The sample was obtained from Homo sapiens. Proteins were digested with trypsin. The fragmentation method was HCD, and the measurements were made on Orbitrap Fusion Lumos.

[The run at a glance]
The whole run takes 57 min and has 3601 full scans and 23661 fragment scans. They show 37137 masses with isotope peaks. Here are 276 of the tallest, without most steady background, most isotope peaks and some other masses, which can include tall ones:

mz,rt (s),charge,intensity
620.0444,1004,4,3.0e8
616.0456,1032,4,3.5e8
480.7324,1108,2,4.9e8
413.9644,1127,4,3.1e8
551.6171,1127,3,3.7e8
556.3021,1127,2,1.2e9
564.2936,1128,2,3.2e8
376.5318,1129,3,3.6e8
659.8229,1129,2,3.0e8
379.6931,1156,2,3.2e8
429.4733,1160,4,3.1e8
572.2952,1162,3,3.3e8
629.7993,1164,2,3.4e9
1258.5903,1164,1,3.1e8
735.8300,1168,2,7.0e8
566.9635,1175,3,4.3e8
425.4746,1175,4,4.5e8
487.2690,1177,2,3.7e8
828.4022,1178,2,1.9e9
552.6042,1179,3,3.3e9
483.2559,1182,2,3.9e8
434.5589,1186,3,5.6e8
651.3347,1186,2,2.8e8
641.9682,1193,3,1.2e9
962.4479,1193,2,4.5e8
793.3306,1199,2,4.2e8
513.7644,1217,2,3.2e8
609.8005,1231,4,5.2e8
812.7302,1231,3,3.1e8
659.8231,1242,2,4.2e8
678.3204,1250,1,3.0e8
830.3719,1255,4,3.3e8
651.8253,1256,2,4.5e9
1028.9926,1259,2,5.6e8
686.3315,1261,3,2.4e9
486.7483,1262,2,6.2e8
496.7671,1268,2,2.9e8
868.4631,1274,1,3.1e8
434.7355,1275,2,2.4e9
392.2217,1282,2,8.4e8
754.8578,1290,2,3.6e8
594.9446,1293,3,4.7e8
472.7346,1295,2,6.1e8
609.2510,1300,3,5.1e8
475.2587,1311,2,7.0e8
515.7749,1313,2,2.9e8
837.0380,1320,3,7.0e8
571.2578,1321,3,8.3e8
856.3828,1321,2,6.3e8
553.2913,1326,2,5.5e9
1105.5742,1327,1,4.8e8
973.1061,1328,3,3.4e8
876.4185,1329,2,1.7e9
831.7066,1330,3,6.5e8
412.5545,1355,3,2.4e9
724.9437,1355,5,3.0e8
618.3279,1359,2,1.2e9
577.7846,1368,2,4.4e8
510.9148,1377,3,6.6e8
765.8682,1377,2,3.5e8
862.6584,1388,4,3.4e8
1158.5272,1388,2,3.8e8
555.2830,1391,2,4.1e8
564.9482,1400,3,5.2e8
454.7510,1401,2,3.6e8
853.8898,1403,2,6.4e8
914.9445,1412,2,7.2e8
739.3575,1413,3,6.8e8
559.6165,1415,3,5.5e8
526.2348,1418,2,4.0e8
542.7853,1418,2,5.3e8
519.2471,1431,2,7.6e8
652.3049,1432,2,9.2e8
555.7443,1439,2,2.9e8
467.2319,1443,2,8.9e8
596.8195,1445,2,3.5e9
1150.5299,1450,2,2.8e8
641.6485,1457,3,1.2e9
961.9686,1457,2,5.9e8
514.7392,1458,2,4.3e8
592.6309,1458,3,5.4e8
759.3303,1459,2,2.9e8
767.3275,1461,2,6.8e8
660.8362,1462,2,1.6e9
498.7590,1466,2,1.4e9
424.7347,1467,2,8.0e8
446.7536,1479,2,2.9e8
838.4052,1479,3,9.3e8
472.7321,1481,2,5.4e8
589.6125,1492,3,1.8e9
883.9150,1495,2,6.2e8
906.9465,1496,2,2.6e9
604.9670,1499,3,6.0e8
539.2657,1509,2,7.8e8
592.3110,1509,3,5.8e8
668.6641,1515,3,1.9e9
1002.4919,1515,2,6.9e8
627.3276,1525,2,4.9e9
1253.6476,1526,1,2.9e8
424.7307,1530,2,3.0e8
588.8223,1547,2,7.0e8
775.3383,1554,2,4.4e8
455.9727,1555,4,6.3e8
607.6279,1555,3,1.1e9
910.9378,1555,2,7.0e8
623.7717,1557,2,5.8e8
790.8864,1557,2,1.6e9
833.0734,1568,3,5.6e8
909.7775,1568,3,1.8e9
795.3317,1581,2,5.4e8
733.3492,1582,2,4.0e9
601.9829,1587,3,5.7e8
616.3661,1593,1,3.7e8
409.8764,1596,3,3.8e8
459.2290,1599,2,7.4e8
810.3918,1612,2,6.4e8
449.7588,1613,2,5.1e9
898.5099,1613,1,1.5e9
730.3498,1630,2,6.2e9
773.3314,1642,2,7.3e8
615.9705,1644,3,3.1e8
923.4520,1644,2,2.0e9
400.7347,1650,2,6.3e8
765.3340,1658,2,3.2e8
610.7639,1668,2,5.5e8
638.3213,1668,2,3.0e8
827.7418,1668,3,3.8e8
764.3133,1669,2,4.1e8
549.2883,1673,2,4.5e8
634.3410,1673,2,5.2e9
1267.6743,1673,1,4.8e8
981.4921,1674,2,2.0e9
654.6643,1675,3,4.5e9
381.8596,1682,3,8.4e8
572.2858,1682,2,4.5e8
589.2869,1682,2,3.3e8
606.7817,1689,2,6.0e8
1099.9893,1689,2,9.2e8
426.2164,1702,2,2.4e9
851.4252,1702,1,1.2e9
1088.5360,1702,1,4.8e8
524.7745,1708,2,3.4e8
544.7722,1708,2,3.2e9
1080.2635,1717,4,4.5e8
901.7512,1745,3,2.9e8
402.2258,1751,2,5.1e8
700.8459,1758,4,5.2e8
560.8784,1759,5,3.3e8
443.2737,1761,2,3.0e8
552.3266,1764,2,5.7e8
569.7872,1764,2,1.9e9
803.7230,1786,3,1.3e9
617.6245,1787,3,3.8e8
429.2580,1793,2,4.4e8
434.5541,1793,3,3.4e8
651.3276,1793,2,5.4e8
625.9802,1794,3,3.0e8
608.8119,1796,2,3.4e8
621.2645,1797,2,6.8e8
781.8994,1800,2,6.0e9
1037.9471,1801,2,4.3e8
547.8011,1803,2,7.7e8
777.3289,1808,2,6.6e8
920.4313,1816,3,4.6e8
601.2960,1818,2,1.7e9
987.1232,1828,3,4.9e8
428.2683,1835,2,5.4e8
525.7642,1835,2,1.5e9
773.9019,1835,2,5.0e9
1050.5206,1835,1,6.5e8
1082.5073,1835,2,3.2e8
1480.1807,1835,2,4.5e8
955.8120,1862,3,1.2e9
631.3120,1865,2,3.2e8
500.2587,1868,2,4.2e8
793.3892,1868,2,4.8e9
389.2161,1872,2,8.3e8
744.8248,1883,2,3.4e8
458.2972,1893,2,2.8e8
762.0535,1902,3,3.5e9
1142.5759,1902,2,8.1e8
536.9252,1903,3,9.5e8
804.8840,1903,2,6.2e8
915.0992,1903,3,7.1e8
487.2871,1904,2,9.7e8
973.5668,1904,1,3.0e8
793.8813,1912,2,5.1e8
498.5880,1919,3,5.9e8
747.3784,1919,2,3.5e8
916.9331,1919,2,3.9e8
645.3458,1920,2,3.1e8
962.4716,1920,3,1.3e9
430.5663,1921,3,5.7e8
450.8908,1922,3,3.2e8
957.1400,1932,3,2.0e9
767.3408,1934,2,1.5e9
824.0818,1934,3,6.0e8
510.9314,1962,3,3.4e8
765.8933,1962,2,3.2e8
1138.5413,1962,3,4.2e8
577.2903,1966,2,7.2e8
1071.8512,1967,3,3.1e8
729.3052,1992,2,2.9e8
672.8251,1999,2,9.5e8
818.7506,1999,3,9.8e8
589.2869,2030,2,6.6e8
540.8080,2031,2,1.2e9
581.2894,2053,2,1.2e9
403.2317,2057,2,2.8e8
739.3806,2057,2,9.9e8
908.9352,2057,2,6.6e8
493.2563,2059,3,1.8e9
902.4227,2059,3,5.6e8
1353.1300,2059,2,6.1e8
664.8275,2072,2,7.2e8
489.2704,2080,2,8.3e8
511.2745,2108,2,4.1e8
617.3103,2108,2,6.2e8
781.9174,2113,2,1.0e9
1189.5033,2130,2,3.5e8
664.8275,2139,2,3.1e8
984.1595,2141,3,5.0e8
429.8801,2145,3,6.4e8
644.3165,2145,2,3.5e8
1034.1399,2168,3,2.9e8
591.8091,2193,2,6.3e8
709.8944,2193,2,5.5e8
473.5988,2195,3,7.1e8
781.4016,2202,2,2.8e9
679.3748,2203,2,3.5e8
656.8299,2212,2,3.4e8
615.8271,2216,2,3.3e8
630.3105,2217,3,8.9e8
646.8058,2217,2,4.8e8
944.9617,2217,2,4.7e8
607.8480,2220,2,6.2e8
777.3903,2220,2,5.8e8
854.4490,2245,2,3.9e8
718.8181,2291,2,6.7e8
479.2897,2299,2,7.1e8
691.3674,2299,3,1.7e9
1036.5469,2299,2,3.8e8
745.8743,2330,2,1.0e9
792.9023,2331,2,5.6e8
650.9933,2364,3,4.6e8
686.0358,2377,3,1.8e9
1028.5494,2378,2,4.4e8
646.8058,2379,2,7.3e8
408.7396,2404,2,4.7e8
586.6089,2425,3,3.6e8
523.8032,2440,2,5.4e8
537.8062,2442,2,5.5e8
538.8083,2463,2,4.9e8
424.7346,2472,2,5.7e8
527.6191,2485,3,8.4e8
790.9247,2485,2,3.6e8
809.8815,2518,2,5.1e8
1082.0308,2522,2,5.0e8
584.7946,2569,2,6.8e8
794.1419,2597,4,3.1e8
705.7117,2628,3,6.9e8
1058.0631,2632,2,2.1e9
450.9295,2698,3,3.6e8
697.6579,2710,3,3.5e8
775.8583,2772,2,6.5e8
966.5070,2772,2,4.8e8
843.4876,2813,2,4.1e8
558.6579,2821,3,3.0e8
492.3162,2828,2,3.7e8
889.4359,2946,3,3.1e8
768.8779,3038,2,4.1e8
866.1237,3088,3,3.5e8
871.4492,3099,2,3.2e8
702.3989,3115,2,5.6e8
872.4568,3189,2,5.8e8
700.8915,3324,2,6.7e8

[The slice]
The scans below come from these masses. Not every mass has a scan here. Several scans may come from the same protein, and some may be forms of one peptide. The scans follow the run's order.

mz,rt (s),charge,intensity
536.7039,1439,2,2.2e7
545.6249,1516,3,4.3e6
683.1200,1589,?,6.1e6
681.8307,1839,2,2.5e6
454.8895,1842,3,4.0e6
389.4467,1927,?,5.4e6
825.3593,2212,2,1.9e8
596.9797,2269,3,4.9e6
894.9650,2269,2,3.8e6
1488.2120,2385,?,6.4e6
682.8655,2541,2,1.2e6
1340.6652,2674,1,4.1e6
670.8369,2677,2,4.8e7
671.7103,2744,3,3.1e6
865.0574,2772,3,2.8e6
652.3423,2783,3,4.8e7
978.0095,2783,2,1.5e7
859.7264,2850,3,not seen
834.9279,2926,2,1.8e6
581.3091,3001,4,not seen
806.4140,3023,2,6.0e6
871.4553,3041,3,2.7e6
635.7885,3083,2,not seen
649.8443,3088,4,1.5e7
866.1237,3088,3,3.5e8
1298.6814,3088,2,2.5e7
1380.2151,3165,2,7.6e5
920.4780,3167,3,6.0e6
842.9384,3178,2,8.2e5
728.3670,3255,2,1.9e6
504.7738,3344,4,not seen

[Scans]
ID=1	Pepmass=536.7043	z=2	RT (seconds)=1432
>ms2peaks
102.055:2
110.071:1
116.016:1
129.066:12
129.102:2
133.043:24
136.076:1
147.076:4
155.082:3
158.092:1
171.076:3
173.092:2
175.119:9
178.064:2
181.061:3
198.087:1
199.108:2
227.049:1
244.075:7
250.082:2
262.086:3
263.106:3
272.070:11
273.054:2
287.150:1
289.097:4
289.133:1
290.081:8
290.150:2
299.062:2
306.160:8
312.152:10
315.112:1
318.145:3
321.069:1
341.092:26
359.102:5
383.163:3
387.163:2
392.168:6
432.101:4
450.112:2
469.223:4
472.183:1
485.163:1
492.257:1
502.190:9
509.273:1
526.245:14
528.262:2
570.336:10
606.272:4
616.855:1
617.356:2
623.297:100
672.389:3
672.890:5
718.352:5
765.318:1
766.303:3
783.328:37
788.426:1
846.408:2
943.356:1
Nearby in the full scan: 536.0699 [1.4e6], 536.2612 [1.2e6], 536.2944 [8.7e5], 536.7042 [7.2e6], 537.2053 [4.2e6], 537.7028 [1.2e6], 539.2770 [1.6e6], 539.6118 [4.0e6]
Fragment matches: 102.055 = a1; 133.043 = immonium C(cam); 136.076 = immonium Y; 155.082 = PG internal; 158.092 = y1-17; 175.119 = y1; 262.086 = a2; 272.070 = b2-18; 289.133 = y2-17; 290.081 = b2; 306.160 = y2; 312.152 = y5^2; 315.112 = C(+57.02)PG internal; 318.145 = PGY internal; 321.069 = C(+57.02)C(+57.02) internal; 392.168 = y6^2; 432.101 = b3-18; 450.112 = b3; 469.223 = y3; 472.183 = y7^2; 526.245 = y4; 606.272 = y5-17; 623.297 = y5; 766.303 = y6-17; 783.328 = y6; 943.356 = y7
Top hit: EC(+57.02)C(+57.02)PGYMR (99%)
Protein: Periostin (POSTN, Q15063)

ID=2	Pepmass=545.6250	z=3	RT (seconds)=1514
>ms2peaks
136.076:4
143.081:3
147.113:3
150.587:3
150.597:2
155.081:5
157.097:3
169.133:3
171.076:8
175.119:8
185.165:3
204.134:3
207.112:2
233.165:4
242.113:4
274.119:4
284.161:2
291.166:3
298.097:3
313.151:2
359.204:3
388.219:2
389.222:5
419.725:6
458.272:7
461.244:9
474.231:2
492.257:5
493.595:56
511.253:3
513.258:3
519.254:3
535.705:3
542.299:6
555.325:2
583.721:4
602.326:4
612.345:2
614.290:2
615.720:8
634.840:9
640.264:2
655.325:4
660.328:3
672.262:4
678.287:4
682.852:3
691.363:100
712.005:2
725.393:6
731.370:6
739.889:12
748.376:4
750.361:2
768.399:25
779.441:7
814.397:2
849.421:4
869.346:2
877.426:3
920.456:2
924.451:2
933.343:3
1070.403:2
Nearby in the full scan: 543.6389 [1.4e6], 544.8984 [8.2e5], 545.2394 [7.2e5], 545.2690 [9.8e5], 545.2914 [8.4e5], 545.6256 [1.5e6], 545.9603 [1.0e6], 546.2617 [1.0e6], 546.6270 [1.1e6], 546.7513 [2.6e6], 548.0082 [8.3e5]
Fragment matches: 143.081 = P(+15.99)G-28 internal; 155.081 = GP internal; 157.097 = b2; 171.076 = P(+15.99)G internal; 175.119 = y1; 242.113 = QP(+15.99) internal; 284.161 = P(+15.99)GL internal; 458.272 = y4; 461.244 = y13^3; 493.595 = y14^3; 542.299 = y10^2; 634.840 = y12^2; 682.852 = y13-17^2; 691.363 = y13^2; 731.370 = y14-17^2; 739.889 = y14^2; 768.399 = y15^2
Top hit: VGPP(+15.99)GQP(+15.99)GLRGEP(+15.99)GIR (40%)
Protein: Collagen alpha-2(VIII) chain (COL8A2, P25067), if the peptide is right

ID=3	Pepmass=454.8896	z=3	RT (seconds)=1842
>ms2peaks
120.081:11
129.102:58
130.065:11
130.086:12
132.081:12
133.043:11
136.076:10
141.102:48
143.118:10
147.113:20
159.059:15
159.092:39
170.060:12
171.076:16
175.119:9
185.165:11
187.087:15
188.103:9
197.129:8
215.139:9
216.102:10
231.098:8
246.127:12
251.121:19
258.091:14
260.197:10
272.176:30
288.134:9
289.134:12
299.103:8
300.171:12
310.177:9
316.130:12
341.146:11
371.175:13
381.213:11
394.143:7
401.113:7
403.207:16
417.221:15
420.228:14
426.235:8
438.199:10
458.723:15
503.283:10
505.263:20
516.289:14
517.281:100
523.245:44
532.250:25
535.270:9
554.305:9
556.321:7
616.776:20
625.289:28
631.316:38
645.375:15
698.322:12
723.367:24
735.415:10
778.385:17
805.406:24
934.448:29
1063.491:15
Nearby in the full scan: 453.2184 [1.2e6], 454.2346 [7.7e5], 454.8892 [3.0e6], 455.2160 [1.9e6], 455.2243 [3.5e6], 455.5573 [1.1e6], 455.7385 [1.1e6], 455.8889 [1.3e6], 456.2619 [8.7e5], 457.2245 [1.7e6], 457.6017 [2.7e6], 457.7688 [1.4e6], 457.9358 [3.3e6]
Fragment matches: 129.102 = y1-18; 130.086 = y1-17; 133.043 = immonium C(cam); 147.113 = y1; 159.092 = immonium W; 258.091 = PC(+57.02) internal; 260.197 = y2; 272.176 = a2; 288.134 = WE-28 internal; 289.134 = C(+57.02)K internal; 300.171 = b2; 316.130 = WE internal; 371.175 = PC(+57.02)L internal; 403.207 = y6^2; 420.228 = y3; 458.723 = y7-18^2; 517.281 = y4; 523.245 = y8-18^2; 532.250 = y8^2; 616.776 = y9-17^2; 625.289 = y9^2; 645.375 = y5; 805.406 = y6; 934.448 = y7; 1063.491 = y8
Top hit: LWEEC(+57.02)KPC(+57.02)LK (99%)
Protein: Clusterin (CLU, P10909)

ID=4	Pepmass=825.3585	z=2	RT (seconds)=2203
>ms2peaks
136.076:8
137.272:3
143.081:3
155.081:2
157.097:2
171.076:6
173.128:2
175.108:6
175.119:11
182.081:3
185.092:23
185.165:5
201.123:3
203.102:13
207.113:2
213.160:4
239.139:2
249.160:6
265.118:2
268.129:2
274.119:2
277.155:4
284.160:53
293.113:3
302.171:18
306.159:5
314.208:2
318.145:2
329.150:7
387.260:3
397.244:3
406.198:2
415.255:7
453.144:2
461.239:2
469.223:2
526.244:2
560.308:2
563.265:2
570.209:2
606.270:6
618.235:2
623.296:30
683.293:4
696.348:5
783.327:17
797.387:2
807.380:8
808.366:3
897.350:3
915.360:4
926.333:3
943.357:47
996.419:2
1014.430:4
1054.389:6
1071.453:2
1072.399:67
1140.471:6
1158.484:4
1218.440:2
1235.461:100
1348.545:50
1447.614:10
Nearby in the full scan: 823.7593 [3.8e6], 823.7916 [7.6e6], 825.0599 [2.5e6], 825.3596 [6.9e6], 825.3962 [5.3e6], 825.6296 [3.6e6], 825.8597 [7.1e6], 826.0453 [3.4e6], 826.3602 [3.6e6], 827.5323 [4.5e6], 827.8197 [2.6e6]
Against scan 1, the neutral mass is about 577.31 Da heavier. Recurring here: that scan's y1, y2, y3, y4, y5, y6 and y7.
Fragment matches: 136.076 = immonium Y; 155.081 = PG internal; 173.128 = TV-28 internal; 175.108 = a2; 175.119 = y1; 185.092 = b2-18; 185.165 = VL-28 internal; 201.123 = TV internal; 203.102 = b2; 213.160 = VL internal; 249.160 = LY-28 internal; 265.118 = YE-28 internal; 277.155 = LY internal; 284.160 = b3-18; 293.113 = YE internal; 302.171 = b3; 306.159 = y2; 314.208 = TVL internal; 318.145 = PGY internal; 387.260 = a4; 397.244 = b4-18; 406.198 = LYE internal; 415.255 = b4; 453.144 = YEC(+57.02) internal; 469.223 = y3; 526.244 = y4; 560.308 = b5-18; 606.270 = y5-17; 618.235 = y9^2; 623.296 = y5; 783.327 = y6; 926.333 = y7-17; 943.357 = y7; 1054.389 = y8-18; 1072.399 = y8; 1218.440 = y9-17; 1235.461 = y9; 1348.545 = y10; 1447.614 = y11
Top hit: TTVLYEC(+57.02)C(+57.02)PGYMR (99%)
Protein: Periostin (POSTN, Q15063)

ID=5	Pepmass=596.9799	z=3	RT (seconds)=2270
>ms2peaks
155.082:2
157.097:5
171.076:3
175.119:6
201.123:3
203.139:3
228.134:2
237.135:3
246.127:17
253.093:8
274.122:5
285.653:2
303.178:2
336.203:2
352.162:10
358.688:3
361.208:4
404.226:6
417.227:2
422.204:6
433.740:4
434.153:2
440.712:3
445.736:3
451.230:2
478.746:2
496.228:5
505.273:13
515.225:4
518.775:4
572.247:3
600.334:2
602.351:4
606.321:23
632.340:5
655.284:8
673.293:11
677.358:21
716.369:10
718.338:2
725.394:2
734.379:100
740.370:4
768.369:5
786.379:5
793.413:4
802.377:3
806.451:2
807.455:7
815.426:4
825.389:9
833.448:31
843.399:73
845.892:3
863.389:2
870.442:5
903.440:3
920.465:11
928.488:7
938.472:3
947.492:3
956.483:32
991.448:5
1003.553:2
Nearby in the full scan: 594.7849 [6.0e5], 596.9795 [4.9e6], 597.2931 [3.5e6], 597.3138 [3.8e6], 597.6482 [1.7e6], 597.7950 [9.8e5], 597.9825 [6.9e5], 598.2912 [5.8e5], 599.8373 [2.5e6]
Fragment matches: 157.097 = VG internal; 175.119 = y1; 228.134 = VGA internal; 237.135 = HV internal; 253.093 = b2; 303.178 = y2; 352.162 = b3; 358.688 = y7-18^2; 404.226 = y3; 417.227 = y8^2; 422.204 = b8^2; 478.746 = b9^2; 505.273 = y4; 515.225 = b4; 572.247 = b5; 606.321 = y5; 655.284 = b6-18; 673.293 = b6; 677.358 = y6; 716.369 = y7-18; 734.379 = y7; 768.369 = b7-18; 786.379 = b7; 825.389 = b8-18; 833.448 = y8; 843.399 = b8; 928.488 = a9; 938.472 = b9-18; 956.483 = b9; 1003.553 = y10
Top hit: DHVYGTLGIVGATTTQR (99%)
Protein: Periostin (POSTN, Q15063)

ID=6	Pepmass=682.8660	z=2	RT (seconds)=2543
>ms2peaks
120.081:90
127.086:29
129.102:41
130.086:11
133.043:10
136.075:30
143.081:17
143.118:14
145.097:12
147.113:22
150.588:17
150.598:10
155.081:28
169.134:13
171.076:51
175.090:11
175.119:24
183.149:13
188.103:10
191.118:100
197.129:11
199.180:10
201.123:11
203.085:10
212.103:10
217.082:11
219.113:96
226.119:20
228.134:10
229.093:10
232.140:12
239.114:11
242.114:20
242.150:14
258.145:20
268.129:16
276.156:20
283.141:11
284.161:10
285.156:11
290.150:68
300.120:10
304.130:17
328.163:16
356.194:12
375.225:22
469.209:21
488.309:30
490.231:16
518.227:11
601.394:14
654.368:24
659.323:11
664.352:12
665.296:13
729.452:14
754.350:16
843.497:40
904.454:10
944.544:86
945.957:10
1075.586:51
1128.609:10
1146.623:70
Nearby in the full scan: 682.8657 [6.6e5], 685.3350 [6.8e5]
Fragment matches: 120.081 = immonium F; 129.102 = y1-18; 130.086 = y1-17; 147.113 = y1; 175.090 = AM-28 internal; 191.118 = a2; 203.085 = AM internal; 219.113 = b2; 242.150 = QI internal; 258.145 = y2-18; 276.156 = y2; 290.150 = b3; 356.194 = NQI internal; 375.225 = y3; 488.309 = y4; 601.394 = y5; 729.452 = y6; 843.497 = y7; 944.544 = y8; 1075.586 = y9; 1128.609 = y10-18; 1146.623 = y10
Top hit: AFAMTNQILVEK (99%)
Protein: Carbamoyl-phosphate synthase [ammonia], mitochondrial (CPS1, P31327)

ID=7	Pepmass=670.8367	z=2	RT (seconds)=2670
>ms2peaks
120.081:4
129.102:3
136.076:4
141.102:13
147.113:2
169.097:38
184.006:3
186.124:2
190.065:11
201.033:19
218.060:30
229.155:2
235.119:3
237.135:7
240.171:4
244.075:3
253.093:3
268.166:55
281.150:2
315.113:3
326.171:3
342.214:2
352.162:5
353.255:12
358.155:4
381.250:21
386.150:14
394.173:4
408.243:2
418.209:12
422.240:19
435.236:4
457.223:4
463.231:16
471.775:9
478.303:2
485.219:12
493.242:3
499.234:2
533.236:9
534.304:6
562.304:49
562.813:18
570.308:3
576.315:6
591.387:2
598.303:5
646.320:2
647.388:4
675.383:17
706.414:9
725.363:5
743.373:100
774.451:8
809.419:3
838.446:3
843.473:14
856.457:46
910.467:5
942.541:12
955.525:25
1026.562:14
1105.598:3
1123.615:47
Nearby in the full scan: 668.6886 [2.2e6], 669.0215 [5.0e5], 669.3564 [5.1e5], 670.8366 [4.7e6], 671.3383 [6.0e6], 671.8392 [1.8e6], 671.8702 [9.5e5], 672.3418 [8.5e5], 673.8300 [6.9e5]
Fragment matches: 136.076 = immonium Y; 141.102 = PA-28 internal; 169.097 = PA internal; 190.065 = a2; 218.060 = b2; 237.135 = HV internal; 253.093 = DH internal; 268.166 = PAV internal; 281.150 = y2; 315.113 = b3; 326.171 = PID internal; 352.162 = DHV internal; 358.155 = a4; 381.250 = PAVL internal; 386.150 = b4; 418.209 = y3; 457.223 = a5; 463.231 = PIDH internal; 478.303 = PAVLP internal; 485.219 = b5; 533.236 = y4; 570.308 = a6; 591.387 = PAVLPI internal; 598.303 = b6; 646.320 = y5; 725.363 = y6-18; 743.373 = y6; 838.446 = y7-18; 856.457 = y7; 955.525 = y8; 1026.562 = y9; 1105.598 = y10-18; 1123.615 = y10
Top hit: GC(+57.02)PAVLPIDHVY (99%)
Protein: Periostin (POSTN, Q15063)

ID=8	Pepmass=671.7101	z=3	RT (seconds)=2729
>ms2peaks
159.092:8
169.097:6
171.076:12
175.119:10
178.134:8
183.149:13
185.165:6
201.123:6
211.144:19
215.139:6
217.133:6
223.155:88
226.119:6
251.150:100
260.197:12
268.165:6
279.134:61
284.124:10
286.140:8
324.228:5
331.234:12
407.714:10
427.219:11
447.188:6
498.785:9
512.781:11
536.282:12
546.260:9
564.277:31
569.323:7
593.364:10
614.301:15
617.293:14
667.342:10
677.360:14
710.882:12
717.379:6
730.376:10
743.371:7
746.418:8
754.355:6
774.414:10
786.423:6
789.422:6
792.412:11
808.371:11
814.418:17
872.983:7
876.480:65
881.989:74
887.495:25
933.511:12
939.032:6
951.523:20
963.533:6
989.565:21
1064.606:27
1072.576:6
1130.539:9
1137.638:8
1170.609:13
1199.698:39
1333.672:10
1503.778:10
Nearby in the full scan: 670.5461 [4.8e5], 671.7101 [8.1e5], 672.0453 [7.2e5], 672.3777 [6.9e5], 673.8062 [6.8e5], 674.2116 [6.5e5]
Fragment matches: 169.097 = PA internal; 183.149 = LP-28 internal; 211.144 = LP internal; 215.139 = TL internal; 223.155 = a2; 251.150 = b2; 260.197 = y2; 284.124 = PAD internal; 324.228 = PII internal; 331.234 = y3; 407.714 = b7^2; 427.219 = PTLD internal; 447.188 = PADY internal; 512.781 = b9^2; 564.277 = PTLDH internal; 569.323 = b10^2; 593.364 = y5; 617.293 = PADYVA internal; 677.360 = b6; 710.882 = b13^2; 786.423 = a7; 792.412 = b14^2; 814.418 = b7; 872.983 = y16-18^2; 876.480 = y8; 881.989 = y16^2; 989.565 = y9; 1137.638 = b10; 1199.698 = y11
Top hit: HLPTLDHPIIPADYVAIK (95%)
Protein: Carbamoyl-phosphate synthase [ammonia], mitochondrial (CPS1, P31327)

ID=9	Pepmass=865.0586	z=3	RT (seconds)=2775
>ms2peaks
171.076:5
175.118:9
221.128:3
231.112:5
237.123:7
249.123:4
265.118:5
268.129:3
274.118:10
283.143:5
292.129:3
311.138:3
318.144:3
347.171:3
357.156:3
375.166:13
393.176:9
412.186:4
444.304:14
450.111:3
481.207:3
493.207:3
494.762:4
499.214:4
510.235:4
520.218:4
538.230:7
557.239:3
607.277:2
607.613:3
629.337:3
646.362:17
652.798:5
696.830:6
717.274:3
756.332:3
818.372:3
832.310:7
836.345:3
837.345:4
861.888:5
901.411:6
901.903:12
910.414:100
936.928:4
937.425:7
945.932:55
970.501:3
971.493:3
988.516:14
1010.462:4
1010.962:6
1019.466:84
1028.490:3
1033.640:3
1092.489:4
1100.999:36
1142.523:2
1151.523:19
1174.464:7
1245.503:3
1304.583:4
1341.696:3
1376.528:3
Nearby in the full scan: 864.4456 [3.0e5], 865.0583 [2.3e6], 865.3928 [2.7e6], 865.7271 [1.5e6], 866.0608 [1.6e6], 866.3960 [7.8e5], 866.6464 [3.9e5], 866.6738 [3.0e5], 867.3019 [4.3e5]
Fragment matches: 175.118 = y1; 221.128 = FT-28 internal; 231.112 = FT-18 internal; 237.123 = TY-28 internal; 249.123 = FT internal; 265.118 = TY internal; 274.118 = b3-18; 283.143 = YF-28 internal; 292.129 = b3; 311.138 = YF internal; 375.166 = b4-18; 393.176 = b4; 412.186 = FTY internal; 444.304 = y3; 494.762 = y8^2; 499.214 = PSNEA internal; 538.230 = b5-18; 629.337 = y5-17; 646.362 = y5; 652.798 = y10-17^2; 696.830 = y11^2; 756.332 = b7-18; 818.372 = y13^2; 861.888 = y14^2; 901.411 = y15-18^2; 901.903 = y15-17^2; 910.414 = y15^2; 936.928 = y16-18^2; 937.425 = y16-17^2; 945.932 = y16^2; 970.501 = y8-18; 971.493 = y8-17; 988.516 = y8; 1010.462 = y17-18^2; 1010.962 = y17-17^2; 1019.466 = y17^2; 1092.489 = y18-17^2; 1100.999 = y18^2; 1142.523 = y19-18^2; 1151.523 = y19^2; 1304.583 = y10-17
Top hit: GSFTYFAPSNEAW(+31.99)DNLDSDIRR (85%)
Protein: Periostin (POSTN, Q15063)

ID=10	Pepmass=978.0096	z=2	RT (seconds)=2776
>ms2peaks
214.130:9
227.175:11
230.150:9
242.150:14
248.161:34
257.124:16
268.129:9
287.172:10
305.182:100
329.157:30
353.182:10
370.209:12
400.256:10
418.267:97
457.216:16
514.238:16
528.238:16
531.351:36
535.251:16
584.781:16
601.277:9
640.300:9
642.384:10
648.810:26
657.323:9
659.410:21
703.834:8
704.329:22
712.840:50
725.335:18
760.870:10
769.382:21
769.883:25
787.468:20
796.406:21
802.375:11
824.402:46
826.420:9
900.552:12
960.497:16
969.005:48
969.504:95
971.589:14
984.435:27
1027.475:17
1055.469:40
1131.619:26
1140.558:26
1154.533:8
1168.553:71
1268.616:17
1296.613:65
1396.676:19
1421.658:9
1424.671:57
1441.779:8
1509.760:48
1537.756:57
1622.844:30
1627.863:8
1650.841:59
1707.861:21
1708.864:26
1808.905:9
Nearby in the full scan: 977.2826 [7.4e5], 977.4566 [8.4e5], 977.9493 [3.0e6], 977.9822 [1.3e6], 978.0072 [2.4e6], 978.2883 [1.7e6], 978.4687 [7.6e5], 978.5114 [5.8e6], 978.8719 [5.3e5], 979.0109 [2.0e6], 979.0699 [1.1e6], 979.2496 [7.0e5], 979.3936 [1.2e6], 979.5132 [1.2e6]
Fragment matches: 214.130 = b2; 227.175 = IL internal; 230.150 = y2-18; 242.150 = LQ internal; 248.161 = y2; 257.124 = QQ internal; 287.172 = y3-18; 305.182 = y3; 329.157 = b3; 370.209 = LQQ internal; 400.256 = y4-18; 418.267 = y4; 457.216 = b4; 514.238 = b5; 528.238 = b10^2; 531.351 = y5; 584.781 = b11^2; 640.300 = b12-17^2; 642.384 = y6-17; 648.810 = b12^2; 659.410 = y6; 703.834 = b13-18^2; 704.329 = b13-17^2; 712.840 = b13^2; 725.335 = b7; 760.870 = b14-17^2; 769.382 = b14^2; 769.883 = b14^2 M+1; 787.468 = y7; 796.406 = a8; 824.402 = b8; 900.552 = y8; 969.005 = parent-18^2; 969.504 = parent-17^2; 971.589 = y9; 984.435 = b9; 1027.475 = a10; 1055.469 = b10; 1131.619 = y10; 1140.558 = a11; 1168.553 = b11; 1268.616 = a12; 1296.613 = b12; 1396.676 = a13; 1424.671 = b13; 1441.779 = y13; 1509.760 = a14; 1537.756 = b14; 1622.844 = a15; 1650.841 = b15; 1707.861 = b16; 1708.864 = b16 M+1; 1808.905 = b17
Top hit: GRDQGPNVC(+57.02)ALQQILGTK (99%)
Protein: Periostin (POSTN, Q15063)

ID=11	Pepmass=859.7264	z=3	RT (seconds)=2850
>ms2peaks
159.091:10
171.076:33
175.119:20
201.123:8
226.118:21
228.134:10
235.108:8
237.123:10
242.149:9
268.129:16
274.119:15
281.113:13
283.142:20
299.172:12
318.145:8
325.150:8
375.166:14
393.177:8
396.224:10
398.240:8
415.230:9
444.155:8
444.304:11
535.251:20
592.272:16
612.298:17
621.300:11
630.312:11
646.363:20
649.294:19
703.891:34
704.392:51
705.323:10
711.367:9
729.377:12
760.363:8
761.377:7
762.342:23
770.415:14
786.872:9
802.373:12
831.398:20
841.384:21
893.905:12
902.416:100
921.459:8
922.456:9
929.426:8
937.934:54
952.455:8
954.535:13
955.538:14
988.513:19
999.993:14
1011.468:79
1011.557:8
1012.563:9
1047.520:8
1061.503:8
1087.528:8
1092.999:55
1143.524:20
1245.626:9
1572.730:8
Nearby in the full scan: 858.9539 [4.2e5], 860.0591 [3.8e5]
Fragment matches: 159.091 = immonium W; 175.119 = y1; 228.134 = NL internal; 235.108 = SF internal; 274.119 = b3-18; 375.166 = b4-18; 393.177 = b4; 444.304 = y3; 646.363 = y5; 802.373 = y13^2; 893.905 = y15-17^2; 902.416 = y15^2; 929.426 = y16-17^2; 937.934 = y16^2; 988.513 = y8; 1011.468 = y17^2; 1092.999 = y18^2; 1143.524 = y19^2
Top hit: GSFTYFAP(+15.99)SNEAWDNLDSDIRR (35%)
Protein: Periostin (POSTN, Q15063), if the peptide is right

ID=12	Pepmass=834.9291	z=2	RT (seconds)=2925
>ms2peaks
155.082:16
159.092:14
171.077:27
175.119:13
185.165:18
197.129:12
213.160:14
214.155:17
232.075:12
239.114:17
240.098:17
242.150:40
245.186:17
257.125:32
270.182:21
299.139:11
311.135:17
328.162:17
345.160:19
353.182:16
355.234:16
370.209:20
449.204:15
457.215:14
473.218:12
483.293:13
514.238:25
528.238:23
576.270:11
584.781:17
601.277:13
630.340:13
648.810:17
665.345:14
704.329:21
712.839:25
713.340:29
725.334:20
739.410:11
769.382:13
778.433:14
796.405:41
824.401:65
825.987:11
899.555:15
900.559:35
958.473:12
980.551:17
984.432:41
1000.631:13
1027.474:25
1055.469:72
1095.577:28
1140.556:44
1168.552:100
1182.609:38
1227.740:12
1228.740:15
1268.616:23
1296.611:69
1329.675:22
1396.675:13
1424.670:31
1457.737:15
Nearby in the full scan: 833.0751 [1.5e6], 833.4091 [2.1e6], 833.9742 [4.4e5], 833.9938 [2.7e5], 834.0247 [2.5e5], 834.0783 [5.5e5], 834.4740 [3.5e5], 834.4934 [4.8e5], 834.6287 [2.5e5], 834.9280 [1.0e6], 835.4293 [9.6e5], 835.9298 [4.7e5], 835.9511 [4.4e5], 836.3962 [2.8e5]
Against scan 10, this peptide measures about 286.16 Da lighter. Shared peaks include scan 10's b10^2, b11, b11^2, b12, b12^2, b13, b13^2 and b14^2. Shifted by that mass: scan 10's y5 to 245.186 (y2 here).
Fragment matches: 245.186 = y2; 345.160 = C(+57.02)AL internal; 355.234 = y3-18; 370.209 = LQQ internal; 457.215 = b4; 473.218 = C(+57.02)ALQ internal; 483.293 = y4-18; 514.238 = b5; 528.238 = b10^2; 576.270 = b11-17^2; 584.781 = b11^2; 648.810 = b12^2; 704.329 = b13-17^2; 712.839 = b13^2; 713.340 = b13^2 M+1; 725.334 = b7; 769.382 = b14^2; 796.405 = a8; 824.401 = b8; 984.432 = b9; 1027.474 = a10; 1055.469 = b10; 1140.556 = a11; 1168.552 = b11; 1268.616 = a12; 1296.611 = b12; 1396.675 = a13; 1424.670 = b13
Top hit: GRDQGPNVC(+57.02)ALQQIL (99%)
Protein: Periostin (POSTN, Q15063)

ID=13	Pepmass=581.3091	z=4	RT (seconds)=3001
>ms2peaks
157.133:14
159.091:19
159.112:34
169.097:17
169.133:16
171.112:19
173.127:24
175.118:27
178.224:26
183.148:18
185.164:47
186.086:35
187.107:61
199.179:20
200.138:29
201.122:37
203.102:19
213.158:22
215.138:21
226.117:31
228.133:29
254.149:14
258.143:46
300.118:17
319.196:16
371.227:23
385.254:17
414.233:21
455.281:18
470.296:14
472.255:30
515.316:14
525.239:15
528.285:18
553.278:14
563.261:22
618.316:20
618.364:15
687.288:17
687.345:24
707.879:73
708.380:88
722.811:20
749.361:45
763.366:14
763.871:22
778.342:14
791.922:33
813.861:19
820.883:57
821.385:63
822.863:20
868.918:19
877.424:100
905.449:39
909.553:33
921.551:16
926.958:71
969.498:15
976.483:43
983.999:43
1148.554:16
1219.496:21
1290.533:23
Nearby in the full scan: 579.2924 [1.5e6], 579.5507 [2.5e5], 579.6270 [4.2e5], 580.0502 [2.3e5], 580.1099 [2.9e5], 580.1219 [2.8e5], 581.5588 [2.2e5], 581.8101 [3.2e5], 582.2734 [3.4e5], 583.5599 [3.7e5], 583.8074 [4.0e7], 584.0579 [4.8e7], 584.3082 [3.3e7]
Fragment matches: 159.091 = immonium W; 159.112 = a2; 169.097 = b2-18; 187.107 = b2; 226.117 = b3-18; 258.143 = SGL internal; 319.196 = y3; 371.227 = SGLL internal; 470.296 = b5; 472.255 = WLAT internal; 618.316 = y15^3; 618.364 = y5; 763.366 = y12^2; 763.871 = y12^2 M+1; 820.883 = y13^2; 821.385 = y13^2 M+1; 868.918 = y14-17^2; 877.424 = y14^2; 926.958 = y15^2
Top hit: VSGLLVLDYSKDYNHWLATK (90%)
Protein: Carbamoyl-phosphate synthase [ammonia], mitochondrial (CPS1, P31327)

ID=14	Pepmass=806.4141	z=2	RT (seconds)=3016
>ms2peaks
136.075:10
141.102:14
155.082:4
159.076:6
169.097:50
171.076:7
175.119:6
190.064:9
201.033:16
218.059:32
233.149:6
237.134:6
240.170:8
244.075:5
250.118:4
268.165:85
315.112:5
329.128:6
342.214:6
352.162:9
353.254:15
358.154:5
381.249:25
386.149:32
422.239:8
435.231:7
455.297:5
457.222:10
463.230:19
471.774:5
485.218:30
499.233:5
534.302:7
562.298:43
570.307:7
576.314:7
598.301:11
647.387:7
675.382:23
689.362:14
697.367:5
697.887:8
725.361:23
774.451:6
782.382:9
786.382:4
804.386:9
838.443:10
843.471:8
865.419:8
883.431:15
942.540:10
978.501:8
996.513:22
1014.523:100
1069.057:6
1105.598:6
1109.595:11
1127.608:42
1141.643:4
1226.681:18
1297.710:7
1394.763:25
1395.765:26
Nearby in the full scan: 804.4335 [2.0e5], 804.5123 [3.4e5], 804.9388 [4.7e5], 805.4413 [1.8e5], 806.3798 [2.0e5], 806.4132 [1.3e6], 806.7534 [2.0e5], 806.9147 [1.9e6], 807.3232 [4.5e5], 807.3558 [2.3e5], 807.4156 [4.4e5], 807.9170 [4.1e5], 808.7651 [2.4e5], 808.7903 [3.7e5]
Relative to scan 7, the neutral mass is about 271.15 Da heavier. Recurring here: scan 7's b2, b3, b4, b5 and b6. Shifted by that mass: that scan's y3 to 689.362 (y6 here), y4 to 804.386 (y7 here), y6 to 1014.523 (y9 here), y7 to 1127.608 (y10 here), y8 to 1226.681 (y11 here).
Fragment matches: 136.075 = immonium Y; 141.102 = PA-28 internal; 159.076 = GT internal; 169.097 = PA internal; 190.064 = a2; 218.059 = b2; 233.149 = y2; 237.134 = HV internal; 268.165 = PAV internal; 315.112 = b3; 329.128 = C(+57.02)PA internal; 352.162 = DHV internal; 358.154 = a4; 381.249 = PAVL internal; 386.149 = b4; 457.222 = a5; 463.230 = PIDH internal; 485.218 = b5; 562.298 = PIDHV internal; 570.307 = a6; 598.301 = b6; 689.362 = y6; 697.887 = y13^2; 725.361 = PIDHVY internal; 786.382 = y7-18; 804.386 = y7; 996.513 = y9-18; 1014.523 = y9; 1109.595 = y10-18; 1127.608 = y10; 1226.681 = y11; 1297.710 = y12; 1394.763 = y13; 1395.765 = y13 M+1
Top hit: GC(+57.02)PAVLPIDHVYGTL (99%)
Protein: Periostin (POSTN, Q15063)

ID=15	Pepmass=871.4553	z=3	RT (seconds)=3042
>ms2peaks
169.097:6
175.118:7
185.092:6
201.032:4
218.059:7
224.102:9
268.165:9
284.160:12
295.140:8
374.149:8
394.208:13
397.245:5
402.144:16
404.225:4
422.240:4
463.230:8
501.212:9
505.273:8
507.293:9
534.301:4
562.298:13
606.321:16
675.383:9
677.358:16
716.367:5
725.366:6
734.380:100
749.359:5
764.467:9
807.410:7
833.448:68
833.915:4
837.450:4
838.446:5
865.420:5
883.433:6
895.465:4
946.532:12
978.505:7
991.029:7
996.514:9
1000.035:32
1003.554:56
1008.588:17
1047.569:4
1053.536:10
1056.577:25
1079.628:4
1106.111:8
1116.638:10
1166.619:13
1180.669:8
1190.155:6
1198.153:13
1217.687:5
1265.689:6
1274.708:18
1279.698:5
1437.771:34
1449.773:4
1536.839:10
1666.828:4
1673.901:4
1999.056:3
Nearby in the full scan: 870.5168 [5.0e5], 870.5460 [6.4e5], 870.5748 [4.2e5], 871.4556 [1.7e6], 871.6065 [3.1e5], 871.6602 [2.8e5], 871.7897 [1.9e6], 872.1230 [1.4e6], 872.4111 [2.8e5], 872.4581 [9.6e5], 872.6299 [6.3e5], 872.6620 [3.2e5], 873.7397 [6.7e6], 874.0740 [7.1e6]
Against scan 5, the neutral mass is about 823.43 Da heavier. Recurring here: scan 5's y1, y3, y4, y5, y6, y7, y8 and y10. Moved by the same mass, divided by the ion's charge: that scan's b8 to 1666.828 (b16 here), b8^2 to 833.915 (b16^2 here).
Fragment matches: 175.118 = y1; 185.092 = P(+15.99)A internal; 218.059 = b2; 284.160 = P(+15.99)AV internal; 374.149 = a4; 397.245 = P(+15.99)AVL internal; 402.144 = b4; 404.225 = y3; 463.230 = PIDH internal; 501.212 = b5; 505.273 = y4; 562.298 = PIDHV internal; 606.321 = y5; 677.358 = y6; 716.367 = y7-18; 725.366 = PIDHVY internal; 734.380 = y7; 833.448 = y8; 833.915 = b16^2; 837.450 = y16^2; 946.532 = y9; 991.029 = y19-18^2; 1000.035 = y19^2; 1003.554 = y10; 1047.569 = y20-18^2; 1056.577 = y20^2; 1106.111 = y21^2; 1116.638 = y11; 1198.153 = y23^2; 1217.687 = y12; 1274.708 = y13; 1437.771 = y14; 1536.839 = y15; 1666.828 = b16; 1673.901 = y16; 1999.056 = y19
Top hit: GC(+57.02)P(+15.99)AVLPIDHVYGTLGIVGATTTQR (75%)
Protein: Periostin (POSTN, Q15063), if the peptide is right

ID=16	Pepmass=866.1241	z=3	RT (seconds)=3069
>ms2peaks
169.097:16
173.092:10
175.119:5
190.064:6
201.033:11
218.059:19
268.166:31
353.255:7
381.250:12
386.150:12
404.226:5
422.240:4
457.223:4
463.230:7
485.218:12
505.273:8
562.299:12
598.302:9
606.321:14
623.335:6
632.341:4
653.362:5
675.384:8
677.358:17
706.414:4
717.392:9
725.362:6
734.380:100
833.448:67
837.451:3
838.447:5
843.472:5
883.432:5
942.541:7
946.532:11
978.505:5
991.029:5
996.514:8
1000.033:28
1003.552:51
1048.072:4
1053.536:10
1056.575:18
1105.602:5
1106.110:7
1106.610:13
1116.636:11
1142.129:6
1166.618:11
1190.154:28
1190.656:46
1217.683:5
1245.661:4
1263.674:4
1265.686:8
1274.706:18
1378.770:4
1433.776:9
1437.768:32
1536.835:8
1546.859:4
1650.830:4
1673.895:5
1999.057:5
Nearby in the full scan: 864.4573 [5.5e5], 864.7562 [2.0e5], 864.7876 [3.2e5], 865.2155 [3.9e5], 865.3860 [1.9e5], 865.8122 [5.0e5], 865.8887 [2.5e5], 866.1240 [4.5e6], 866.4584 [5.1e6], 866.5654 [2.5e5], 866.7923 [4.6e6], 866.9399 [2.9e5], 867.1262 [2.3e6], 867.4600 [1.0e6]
Against scan 5, this peptide measures about 807.43 Da heavier. The peaks in common include scan 5's y1, y3, y4, y5, y6, y7, y8 and y10. Moved by the same mass: scan 5's b8 to 1650.830 (b16 here).
Fragment matches: 169.097 = PA internal; 173.092 = AT internal; 175.119 = y1; 190.064 = a2; 218.059 = b2; 268.166 = PAV internal; 381.250 = PAVL internal; 386.150 = b4; 404.226 = y3; 457.223 = a5; 463.230 = PIDH internal; 485.218 = b5; 505.273 = y4; 562.299 = PIDHV internal; 598.302 = b6; 606.321 = y5; 677.358 = y6; 725.362 = PIDHVY internal; 734.380 = y7; 833.448 = y8; 837.451 = y16^2; 946.532 = y9; 991.029 = y19-18^2; 1000.033 = y19^2; 1003.552 = y10; 1048.072 = y20-17^2; 1056.575 = y20^2; 1106.110 = y21^2; 1106.610 = y21^2 M+1; 1116.636 = y11; 1190.154 = y23^2; 1190.656 = y23^2 M+1; 1217.683 = y12; 1274.706 = y13; 1437.768 = y14; 1536.835 = y15; 1650.830 = b16; 1673.895 = y16; 1999.057 = y19
Top hit: GC(+57.02)PAVLPIDHVYGTLGIVGATTTQR (99%)
Protein: Periostin (POSTN, Q15063)

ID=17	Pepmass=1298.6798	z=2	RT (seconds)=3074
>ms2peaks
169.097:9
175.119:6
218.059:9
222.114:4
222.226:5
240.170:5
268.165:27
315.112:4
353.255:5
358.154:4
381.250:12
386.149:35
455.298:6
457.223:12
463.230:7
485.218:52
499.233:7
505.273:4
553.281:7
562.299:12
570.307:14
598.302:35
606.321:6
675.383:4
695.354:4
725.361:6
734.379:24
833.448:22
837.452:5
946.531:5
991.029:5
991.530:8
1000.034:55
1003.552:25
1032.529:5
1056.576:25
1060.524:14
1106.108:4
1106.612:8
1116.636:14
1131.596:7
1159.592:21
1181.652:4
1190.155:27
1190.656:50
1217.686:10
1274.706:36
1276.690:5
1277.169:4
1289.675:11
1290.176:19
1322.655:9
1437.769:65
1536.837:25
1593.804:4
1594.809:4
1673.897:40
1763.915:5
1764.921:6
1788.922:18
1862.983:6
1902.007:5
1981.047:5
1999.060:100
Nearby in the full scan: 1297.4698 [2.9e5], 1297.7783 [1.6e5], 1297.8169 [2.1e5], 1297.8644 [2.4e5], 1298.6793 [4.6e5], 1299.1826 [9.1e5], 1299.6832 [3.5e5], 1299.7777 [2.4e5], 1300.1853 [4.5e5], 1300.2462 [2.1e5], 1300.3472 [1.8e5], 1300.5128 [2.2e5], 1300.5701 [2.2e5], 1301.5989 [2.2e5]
The same neutral mass as scan 16, in a different charge state and at about the same time. Recurring here: scan 16's y15, y16, y16^2, y19, y19^2, y20^2, y21^2 and y23^2.
Fragment matches: 169.097 = PA internal; 175.119 = y1; 218.059 = b2; 268.165 = PAV internal; 315.112 = b3; 358.154 = a4; 381.250 = PAVL internal; 386.149 = b4; 457.223 = a5; 463.230 = PIDH internal; 485.218 = b5; 505.273 = y4; 562.299 = PIDHV internal; 570.307 = a6; 598.302 = b6; 606.321 = y5; 695.354 = b7; 725.361 = PIDHVY internal; 734.379 = y7; 833.448 = y8; 837.452 = y16^2; 946.531 = y9; 991.029 = y19-18^2; 991.530 = y19-17^2; 1000.034 = y19^2; 1003.552 = y10; 1032.529 = a10; 1056.576 = y20^2; 1060.524 = b10; 1106.108 = y21^2; 1106.612 = y21^2 M+1; 1116.636 = y11; 1131.596 = a11; 1159.592 = b11; 1181.652 = y23-17^2; 1190.155 = y23^2; 1190.656 = y23^2 M+1; 1217.686 = y12; 1274.706 = y13; 1289.675 = parent-18^2; 1290.176 = parent-17^2; 1322.655 = b12; 1437.769 = y14; 1536.837 = y15; 1593.804 = b15; 1594.809 = b15 M+1; 1673.897 = y16; 1763.915 = b17; 1764.921 = b17 M+1; 1788.922 = y17; 1862.983 = b18; 1902.007 = y18; 1981.047 = y19-18; 1999.060 = y19
Top hit: GC(+57.02)PAVLPIDHVYGTLGIVGATTTQR (99%)
Protein: Periostin (POSTN, Q15063)

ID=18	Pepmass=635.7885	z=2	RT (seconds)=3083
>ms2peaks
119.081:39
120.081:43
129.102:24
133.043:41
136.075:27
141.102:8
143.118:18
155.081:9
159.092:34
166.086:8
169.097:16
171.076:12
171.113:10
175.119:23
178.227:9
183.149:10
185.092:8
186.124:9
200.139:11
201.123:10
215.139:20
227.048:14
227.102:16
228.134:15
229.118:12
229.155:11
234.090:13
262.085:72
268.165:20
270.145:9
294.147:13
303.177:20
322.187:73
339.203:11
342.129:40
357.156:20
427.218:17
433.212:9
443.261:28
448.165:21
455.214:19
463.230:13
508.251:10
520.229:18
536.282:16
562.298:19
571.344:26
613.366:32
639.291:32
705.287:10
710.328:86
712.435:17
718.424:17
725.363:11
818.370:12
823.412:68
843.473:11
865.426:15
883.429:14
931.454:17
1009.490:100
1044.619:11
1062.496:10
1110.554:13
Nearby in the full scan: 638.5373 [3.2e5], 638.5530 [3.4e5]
Fragment matches: 120.081 = immonium F; 133.043 = immonium C(cam); 159.092 = immonium W; 175.119 = y1; 234.090 = a2; 262.085 = b2; 322.187 = y2; 448.165 = b3; 508.251 = y4; 639.291 = y5; 710.328 = y6; 823.412 = y7; 1009.490 = y8
Top hit: TC(+57.02)WLAMADFR (99%)
Protein: Protein Wnt-2 (WNT2, P09544)

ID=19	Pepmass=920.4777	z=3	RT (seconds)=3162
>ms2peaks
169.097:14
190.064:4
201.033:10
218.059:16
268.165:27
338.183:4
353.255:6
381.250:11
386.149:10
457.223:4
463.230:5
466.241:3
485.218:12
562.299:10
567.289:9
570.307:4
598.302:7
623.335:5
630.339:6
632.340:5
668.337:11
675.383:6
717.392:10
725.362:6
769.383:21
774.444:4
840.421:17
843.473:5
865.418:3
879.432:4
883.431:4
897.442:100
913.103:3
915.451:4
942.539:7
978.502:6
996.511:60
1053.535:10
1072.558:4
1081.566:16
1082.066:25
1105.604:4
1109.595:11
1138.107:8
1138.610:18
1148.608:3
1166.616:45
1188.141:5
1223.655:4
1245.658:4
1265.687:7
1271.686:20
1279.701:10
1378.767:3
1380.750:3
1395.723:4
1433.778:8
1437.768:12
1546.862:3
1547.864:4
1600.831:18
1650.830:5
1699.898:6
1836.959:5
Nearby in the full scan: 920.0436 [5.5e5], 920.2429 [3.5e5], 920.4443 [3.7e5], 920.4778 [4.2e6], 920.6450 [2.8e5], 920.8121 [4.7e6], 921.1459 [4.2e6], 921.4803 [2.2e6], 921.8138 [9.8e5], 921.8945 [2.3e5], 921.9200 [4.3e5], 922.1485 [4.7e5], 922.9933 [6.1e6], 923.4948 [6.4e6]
Compared with scan 16, this peptide measures about 163.06 Da heavier. The peaks in common include that scan's b2, b4, b5, b6 and b16. Moved by the same mass: that scan's y1 to 338.183 (y2 here), y3 to 567.289 (y4 here), y4 to 668.337 (y5 here), y5 to 769.383 (y6 here), y6 to 840.421 (y7 here).
Fragment matches: 169.097 = PA internal; 190.064 = a2; 218.059 = b2; 268.165 = PAV internal; 338.183 = y2; 381.250 = PAVL internal; 386.149 = b4; 457.223 = a5; 463.230 = PIDH internal; 466.241 = y3; 485.218 = b5; 562.299 = PIDHV internal; 567.289 = y4; 570.307 = a6; 598.302 = b6; 668.337 = y5; 725.362 = PIDHVY internal; 769.383 = y6; 840.421 = y7; 879.432 = y8-18; 897.442 = y8; 978.502 = y9-18; 996.511 = y9; 1072.558 = y20-18^2; 1081.566 = y20^2; 1082.066 = y20^2 M+1; 1109.595 = y10; 1138.107 = y21^2; 1138.610 = y21^2 M+1; 1148.608 = y11-18; 1166.616 = y11; 1271.686 = y24^2; 1279.701 = y12; 1380.750 = y13; 1437.768 = y14; 1600.831 = y15; 1650.830 = b16; 1699.898 = y16; 1836.959 = y17
Top hit: GC(+57.02)PAVLPIDHVYGTLGIVGATTTQRY (99%)
Protein: Periostin (POSTN, Q15063)

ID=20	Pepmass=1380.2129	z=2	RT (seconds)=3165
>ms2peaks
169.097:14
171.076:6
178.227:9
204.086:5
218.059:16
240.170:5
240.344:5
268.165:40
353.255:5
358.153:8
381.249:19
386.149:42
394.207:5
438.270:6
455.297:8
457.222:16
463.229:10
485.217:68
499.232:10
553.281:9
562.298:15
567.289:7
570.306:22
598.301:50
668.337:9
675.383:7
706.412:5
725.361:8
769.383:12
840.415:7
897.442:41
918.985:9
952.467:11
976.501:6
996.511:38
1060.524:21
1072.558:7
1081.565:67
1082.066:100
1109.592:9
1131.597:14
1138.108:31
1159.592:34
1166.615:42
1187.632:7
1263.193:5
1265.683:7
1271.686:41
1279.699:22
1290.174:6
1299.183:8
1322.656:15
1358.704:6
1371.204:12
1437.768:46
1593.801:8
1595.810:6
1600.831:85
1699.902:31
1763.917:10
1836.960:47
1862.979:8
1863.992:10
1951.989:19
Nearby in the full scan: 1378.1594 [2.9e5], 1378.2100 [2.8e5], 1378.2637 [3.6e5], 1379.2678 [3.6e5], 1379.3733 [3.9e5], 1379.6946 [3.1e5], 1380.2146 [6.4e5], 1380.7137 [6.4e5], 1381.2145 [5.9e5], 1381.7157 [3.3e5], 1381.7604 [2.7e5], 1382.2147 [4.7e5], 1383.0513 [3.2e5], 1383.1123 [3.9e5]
The same neutral mass as scan 19, in a different charge state and at about the same time. Recurring here: scan 19's y12, y14, y15, y16, y17, y20^2, y21^2 and y24^2.
Fragment matches: 169.097 = PA internal; 218.059 = b2; 268.165 = PAV internal; 358.153 = a4; 381.249 = PAVL internal; 386.149 = b4; 457.222 = a5; 463.229 = PIDH internal; 485.217 = b5; 562.298 = PIDHV internal; 567.289 = y4; 570.306 = a6; 598.301 = b6; 668.337 = y5; 725.361 = PIDHVY internal; 769.383 = y6; 840.415 = y7; 897.442 = y8; 918.985 = y17^2; 976.501 = y18^2; 996.511 = y9; 1060.524 = b10; 1072.558 = y20-18^2; 1081.565 = y20^2; 1082.066 = y20^2 M+1; 1109.592 = y10; 1131.597 = a11; 1138.108 = y21^2; 1159.592 = b11; 1166.615 = y11; 1187.632 = y22^2; 1271.686 = y24^2; 1279.699 = y12; 1322.656 = b12; 1371.204 = parent-18^2; 1437.768 = y14; 1593.801 = b15; 1600.831 = y15; 1699.902 = y16; 1763.917 = b17; 1836.960 = y17; 1862.979 = b18; 1863.992 = b18 M+1; 1951.989 = y18
Top hit: GC(+57.02)PAVLPIDHVYGTLGIVGATTTQRY (99%)
Protein: Periostin (POSTN, Q15063)

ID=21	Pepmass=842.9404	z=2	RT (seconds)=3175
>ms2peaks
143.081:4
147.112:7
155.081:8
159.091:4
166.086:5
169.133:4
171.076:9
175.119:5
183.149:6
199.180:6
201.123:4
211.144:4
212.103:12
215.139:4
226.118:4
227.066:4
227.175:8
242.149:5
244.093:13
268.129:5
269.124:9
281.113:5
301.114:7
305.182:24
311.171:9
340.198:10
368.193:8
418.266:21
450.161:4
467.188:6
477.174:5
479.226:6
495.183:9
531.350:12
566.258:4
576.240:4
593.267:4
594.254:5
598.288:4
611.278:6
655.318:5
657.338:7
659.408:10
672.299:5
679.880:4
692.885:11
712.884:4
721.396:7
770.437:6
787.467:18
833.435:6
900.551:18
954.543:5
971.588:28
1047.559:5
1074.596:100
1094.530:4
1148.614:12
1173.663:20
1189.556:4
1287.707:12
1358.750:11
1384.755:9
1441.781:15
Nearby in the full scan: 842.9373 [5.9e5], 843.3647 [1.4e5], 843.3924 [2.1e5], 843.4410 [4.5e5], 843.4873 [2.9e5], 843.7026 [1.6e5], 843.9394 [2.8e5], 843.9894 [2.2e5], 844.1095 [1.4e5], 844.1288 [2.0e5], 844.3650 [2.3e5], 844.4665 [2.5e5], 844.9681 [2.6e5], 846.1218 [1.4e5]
Compared with scan 10, this peptide measures about 270.14 Da lighter. The peaks in common include that scan's y3, y4, y5, y6, y7, y8 and y9. Shifted by that mass: that scan's b5 to 244.093 (b2 here).
Fragment matches: 147.112 = y1; 155.081 = GP internal; 199.180 = IL-28 internal; 212.103 = PN internal; 227.066 = b2-17; 227.175 = IL internal; 242.149 = LQ internal; 244.093 = b2; 269.124 = GPN internal; 301.114 = b3; 305.182 = y3; 311.171 = PNV internal; 368.193 = GPNV internal; 418.266 = y4; 495.183 = b5-17; 531.350 = y5; 593.267 = b6-18; 594.254 = b6-17; 611.278 = b6; 659.408 = y6; 692.885 = y13^2; 712.884 = y14-17^2; 721.396 = y14^2; 770.437 = y7-17; 787.467 = y7; 900.551 = y8; 971.588 = y9; 1074.596 = y10; 1173.663 = y11; 1287.707 = y12; 1384.755 = y13; 1441.781 = y14
Top hit: DQGPNVCALQQILGTK (99%)
Protein: Periostin (POSTN, Q15063)

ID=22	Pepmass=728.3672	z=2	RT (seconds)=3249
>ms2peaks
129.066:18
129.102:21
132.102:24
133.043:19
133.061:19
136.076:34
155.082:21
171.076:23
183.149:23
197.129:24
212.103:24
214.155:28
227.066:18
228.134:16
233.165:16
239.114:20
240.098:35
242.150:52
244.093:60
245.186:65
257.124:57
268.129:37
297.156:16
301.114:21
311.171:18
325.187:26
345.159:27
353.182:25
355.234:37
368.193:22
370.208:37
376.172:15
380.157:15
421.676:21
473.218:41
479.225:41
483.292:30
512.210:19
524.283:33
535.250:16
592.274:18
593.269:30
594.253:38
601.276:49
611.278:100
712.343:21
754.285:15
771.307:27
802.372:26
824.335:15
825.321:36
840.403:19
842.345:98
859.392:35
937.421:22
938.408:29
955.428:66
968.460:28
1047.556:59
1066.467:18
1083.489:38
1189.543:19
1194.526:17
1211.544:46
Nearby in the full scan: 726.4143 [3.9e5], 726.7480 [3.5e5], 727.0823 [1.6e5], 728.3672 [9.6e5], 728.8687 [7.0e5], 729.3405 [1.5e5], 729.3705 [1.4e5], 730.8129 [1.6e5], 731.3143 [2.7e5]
Compared with scan 12, the neutral mass is about 213.12 Da lighter. The peaks in common include scan 12's y2. Moved by the same mass: that scan's b4 to 244.093 (b2 here), b5 to 301.114 (b3 here), b7 to 512.210 (b5 here), b8 to 611.278 (b6 here), b9 to 771.307 (b7 here).
Fragment matches: 132.102 = y1; 133.043 = immonium C(cam); 155.082 = GP internal; 212.103 = PN internal; 214.155 = LQ-28 internal; 227.066 = b2-17; 242.150 = LQ internal; 244.093 = b2; 245.186 = y2; 257.124 = QQ internal; 301.114 = b3; 311.171 = PNV internal; 345.159 = C(+57.02)AL internal; 355.234 = y3-18; 368.193 = GPNV internal; 370.208 = LQQ internal; 380.157 = b4-18; 473.218 = C(+57.02)ALQ internal; 483.292 = y4-18; 512.210 = b5; 593.269 = b6-18; 594.253 = b6-17; 611.278 = b6; 754.285 = b7-17; 771.307 = b7; 824.335 = b8-18; 825.321 = b8-17; 842.345 = b8; 937.421 = b9-18; 938.408 = b9-17; 955.428 = b9; 1066.467 = b10-17; 1083.489 = b10; 1194.526 = b11-17; 1211.544 = b11
Top hit: DQGPNVC(+57.02)ALQQIL (95%) or QDGPNVC(+57.02)ALQQIL (5%)
These differ by one swap of neighbours.
Protein: Periostin (POSTN, Q15063)

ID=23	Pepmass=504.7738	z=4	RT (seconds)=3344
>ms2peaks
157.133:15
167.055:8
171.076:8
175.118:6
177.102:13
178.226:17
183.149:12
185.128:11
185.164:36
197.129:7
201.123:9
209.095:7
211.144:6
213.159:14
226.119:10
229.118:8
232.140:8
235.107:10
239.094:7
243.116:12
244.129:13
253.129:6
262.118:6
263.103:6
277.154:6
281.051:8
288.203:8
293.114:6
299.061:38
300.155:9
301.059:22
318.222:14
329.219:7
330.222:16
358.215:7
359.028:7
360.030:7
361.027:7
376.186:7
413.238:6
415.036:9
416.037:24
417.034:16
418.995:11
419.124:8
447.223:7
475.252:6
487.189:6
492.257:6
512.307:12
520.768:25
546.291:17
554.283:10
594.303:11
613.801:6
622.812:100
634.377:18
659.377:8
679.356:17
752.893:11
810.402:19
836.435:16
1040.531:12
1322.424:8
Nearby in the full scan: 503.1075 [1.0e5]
Fragment matches: 185.164 = a2; 213.159 = b2; 253.129 = y2; 262.118 = GFG internal; 300.155 = ALD internal; 376.186 = LDF internal; 413.238 = IALD internal; 447.223 = ALDF internal; 492.257 = y8^2; 512.307 = b5; 520.768 = y9^2; 594.303 = y10^2; 613.801 = y11-18^2; 622.812 = y11^2; 634.377 = y5; 659.377 = b6; 679.356 = y12^2; 752.893 = y13^2; 810.402 = y14^2; 836.435 = y7; 1040.531 = y9
Top hit: VIALDFLGFGFSDKPRPH (99%)
Protein: Mesoderm-specific transcript homolog protein (MEST, Q5EB52)

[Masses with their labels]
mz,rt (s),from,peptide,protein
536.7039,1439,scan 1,EC(+57.02)C(+57.02)PGYMR,POSTN
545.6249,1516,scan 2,VGPP(+15.99)GQP(+15.99)GLRGEP(+15.99)GIR (only a guess),"COL8A2, if the peptide is right"
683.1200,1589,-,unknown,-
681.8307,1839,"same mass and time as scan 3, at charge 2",LWEEC(+57.02)KPC(+57.02)LK,CLU
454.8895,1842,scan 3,LWEEC(+57.02)KPC(+57.02)LK,CLU
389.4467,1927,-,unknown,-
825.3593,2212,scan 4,TTVLYEC(+57.02)C(+57.02)PGYMR,POSTN
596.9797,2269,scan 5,DHVYGTLGIVGATTTQR,POSTN
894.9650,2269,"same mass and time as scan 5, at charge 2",DHVYGTLGIVGATTTQR,POSTN
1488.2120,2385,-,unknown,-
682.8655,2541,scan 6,AFAMTNQILVEK,CPS1
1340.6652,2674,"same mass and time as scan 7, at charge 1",GC(+57.02)PAVLPIDHVY,POSTN
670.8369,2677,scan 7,GC(+57.02)PAVLPIDHVY,POSTN
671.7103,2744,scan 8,HLPTLDHPIIPADYVAIK,CPS1
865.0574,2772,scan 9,GSFTYFAPSNEAW(+31.99)DNLDSDIRR,POSTN
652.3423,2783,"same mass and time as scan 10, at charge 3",GRDQGPNVC(+57.02)ALQQILGTK,POSTN
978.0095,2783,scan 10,GRDQGPNVC(+57.02)ALQQILGTK,POSTN
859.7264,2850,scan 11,GSFTYFAP(+15.99)SNEAWDNLDSDIRR (only a guess),"POSTN, if the peptide is right"
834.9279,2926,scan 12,GRDQGPNVC(+57.02)ALQQIL,POSTN
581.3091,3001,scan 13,VSGLLVLDYSKDYNHWLATK,CPS1
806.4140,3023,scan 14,GC(+57.02)PAVLPIDHVYGTL,POSTN
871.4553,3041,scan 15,GC(+57.02)P(+15.99)AVLPIDHVYGTLGIVGATTTQR (uncertain),"POSTN, if the peptide is right"
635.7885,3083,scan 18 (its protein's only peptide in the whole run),TC(+57.02)WLAMADFR,WNT2 (rests on one peptide)
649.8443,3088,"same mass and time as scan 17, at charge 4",GC(+57.02)PAVLPIDHVYGTLGIVGATTTQR,POSTN
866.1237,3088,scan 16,GC(+57.02)PAVLPIDHVYGTLGIVGATTTQR,POSTN
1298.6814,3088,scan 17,GC(+57.02)PAVLPIDHVYGTLGIVGATTTQR,POSTN
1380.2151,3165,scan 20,GC(+57.02)PAVLPIDHVYGTLGIVGATTTQRY,POSTN
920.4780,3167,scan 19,GC(+57.02)PAVLPIDHVYGTLGIVGATTTQRY,POSTN
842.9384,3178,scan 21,DQGPNVCALQQILGTK,POSTN
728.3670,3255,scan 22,DQGPNVC(+57.02)ALQQIL,POSTN
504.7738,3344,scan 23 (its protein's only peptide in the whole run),VIALDFLGFGFSDKPRPH,MEST (rests on one peptide)

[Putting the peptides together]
- Scans 1, 4, 5, 7, 9, 10, 12, 14, 16, 17, 19, 20, 21 and 22: 12 peptides of Periostin (POSTN, Q15063). These scans cover residues 36-53, 73-85, 91-116 and 130-151 of its 836 residues. Scans 11 and 15 may belong here too.
- Scans 6, 8 and 13: 3 peptides of Carbamoyl-phosphate synthase [ammonia], mitochondrial (CPS1, P31327). These scans cover residues 128-147, 613-624 and 1292-1309 of its 1500 residues.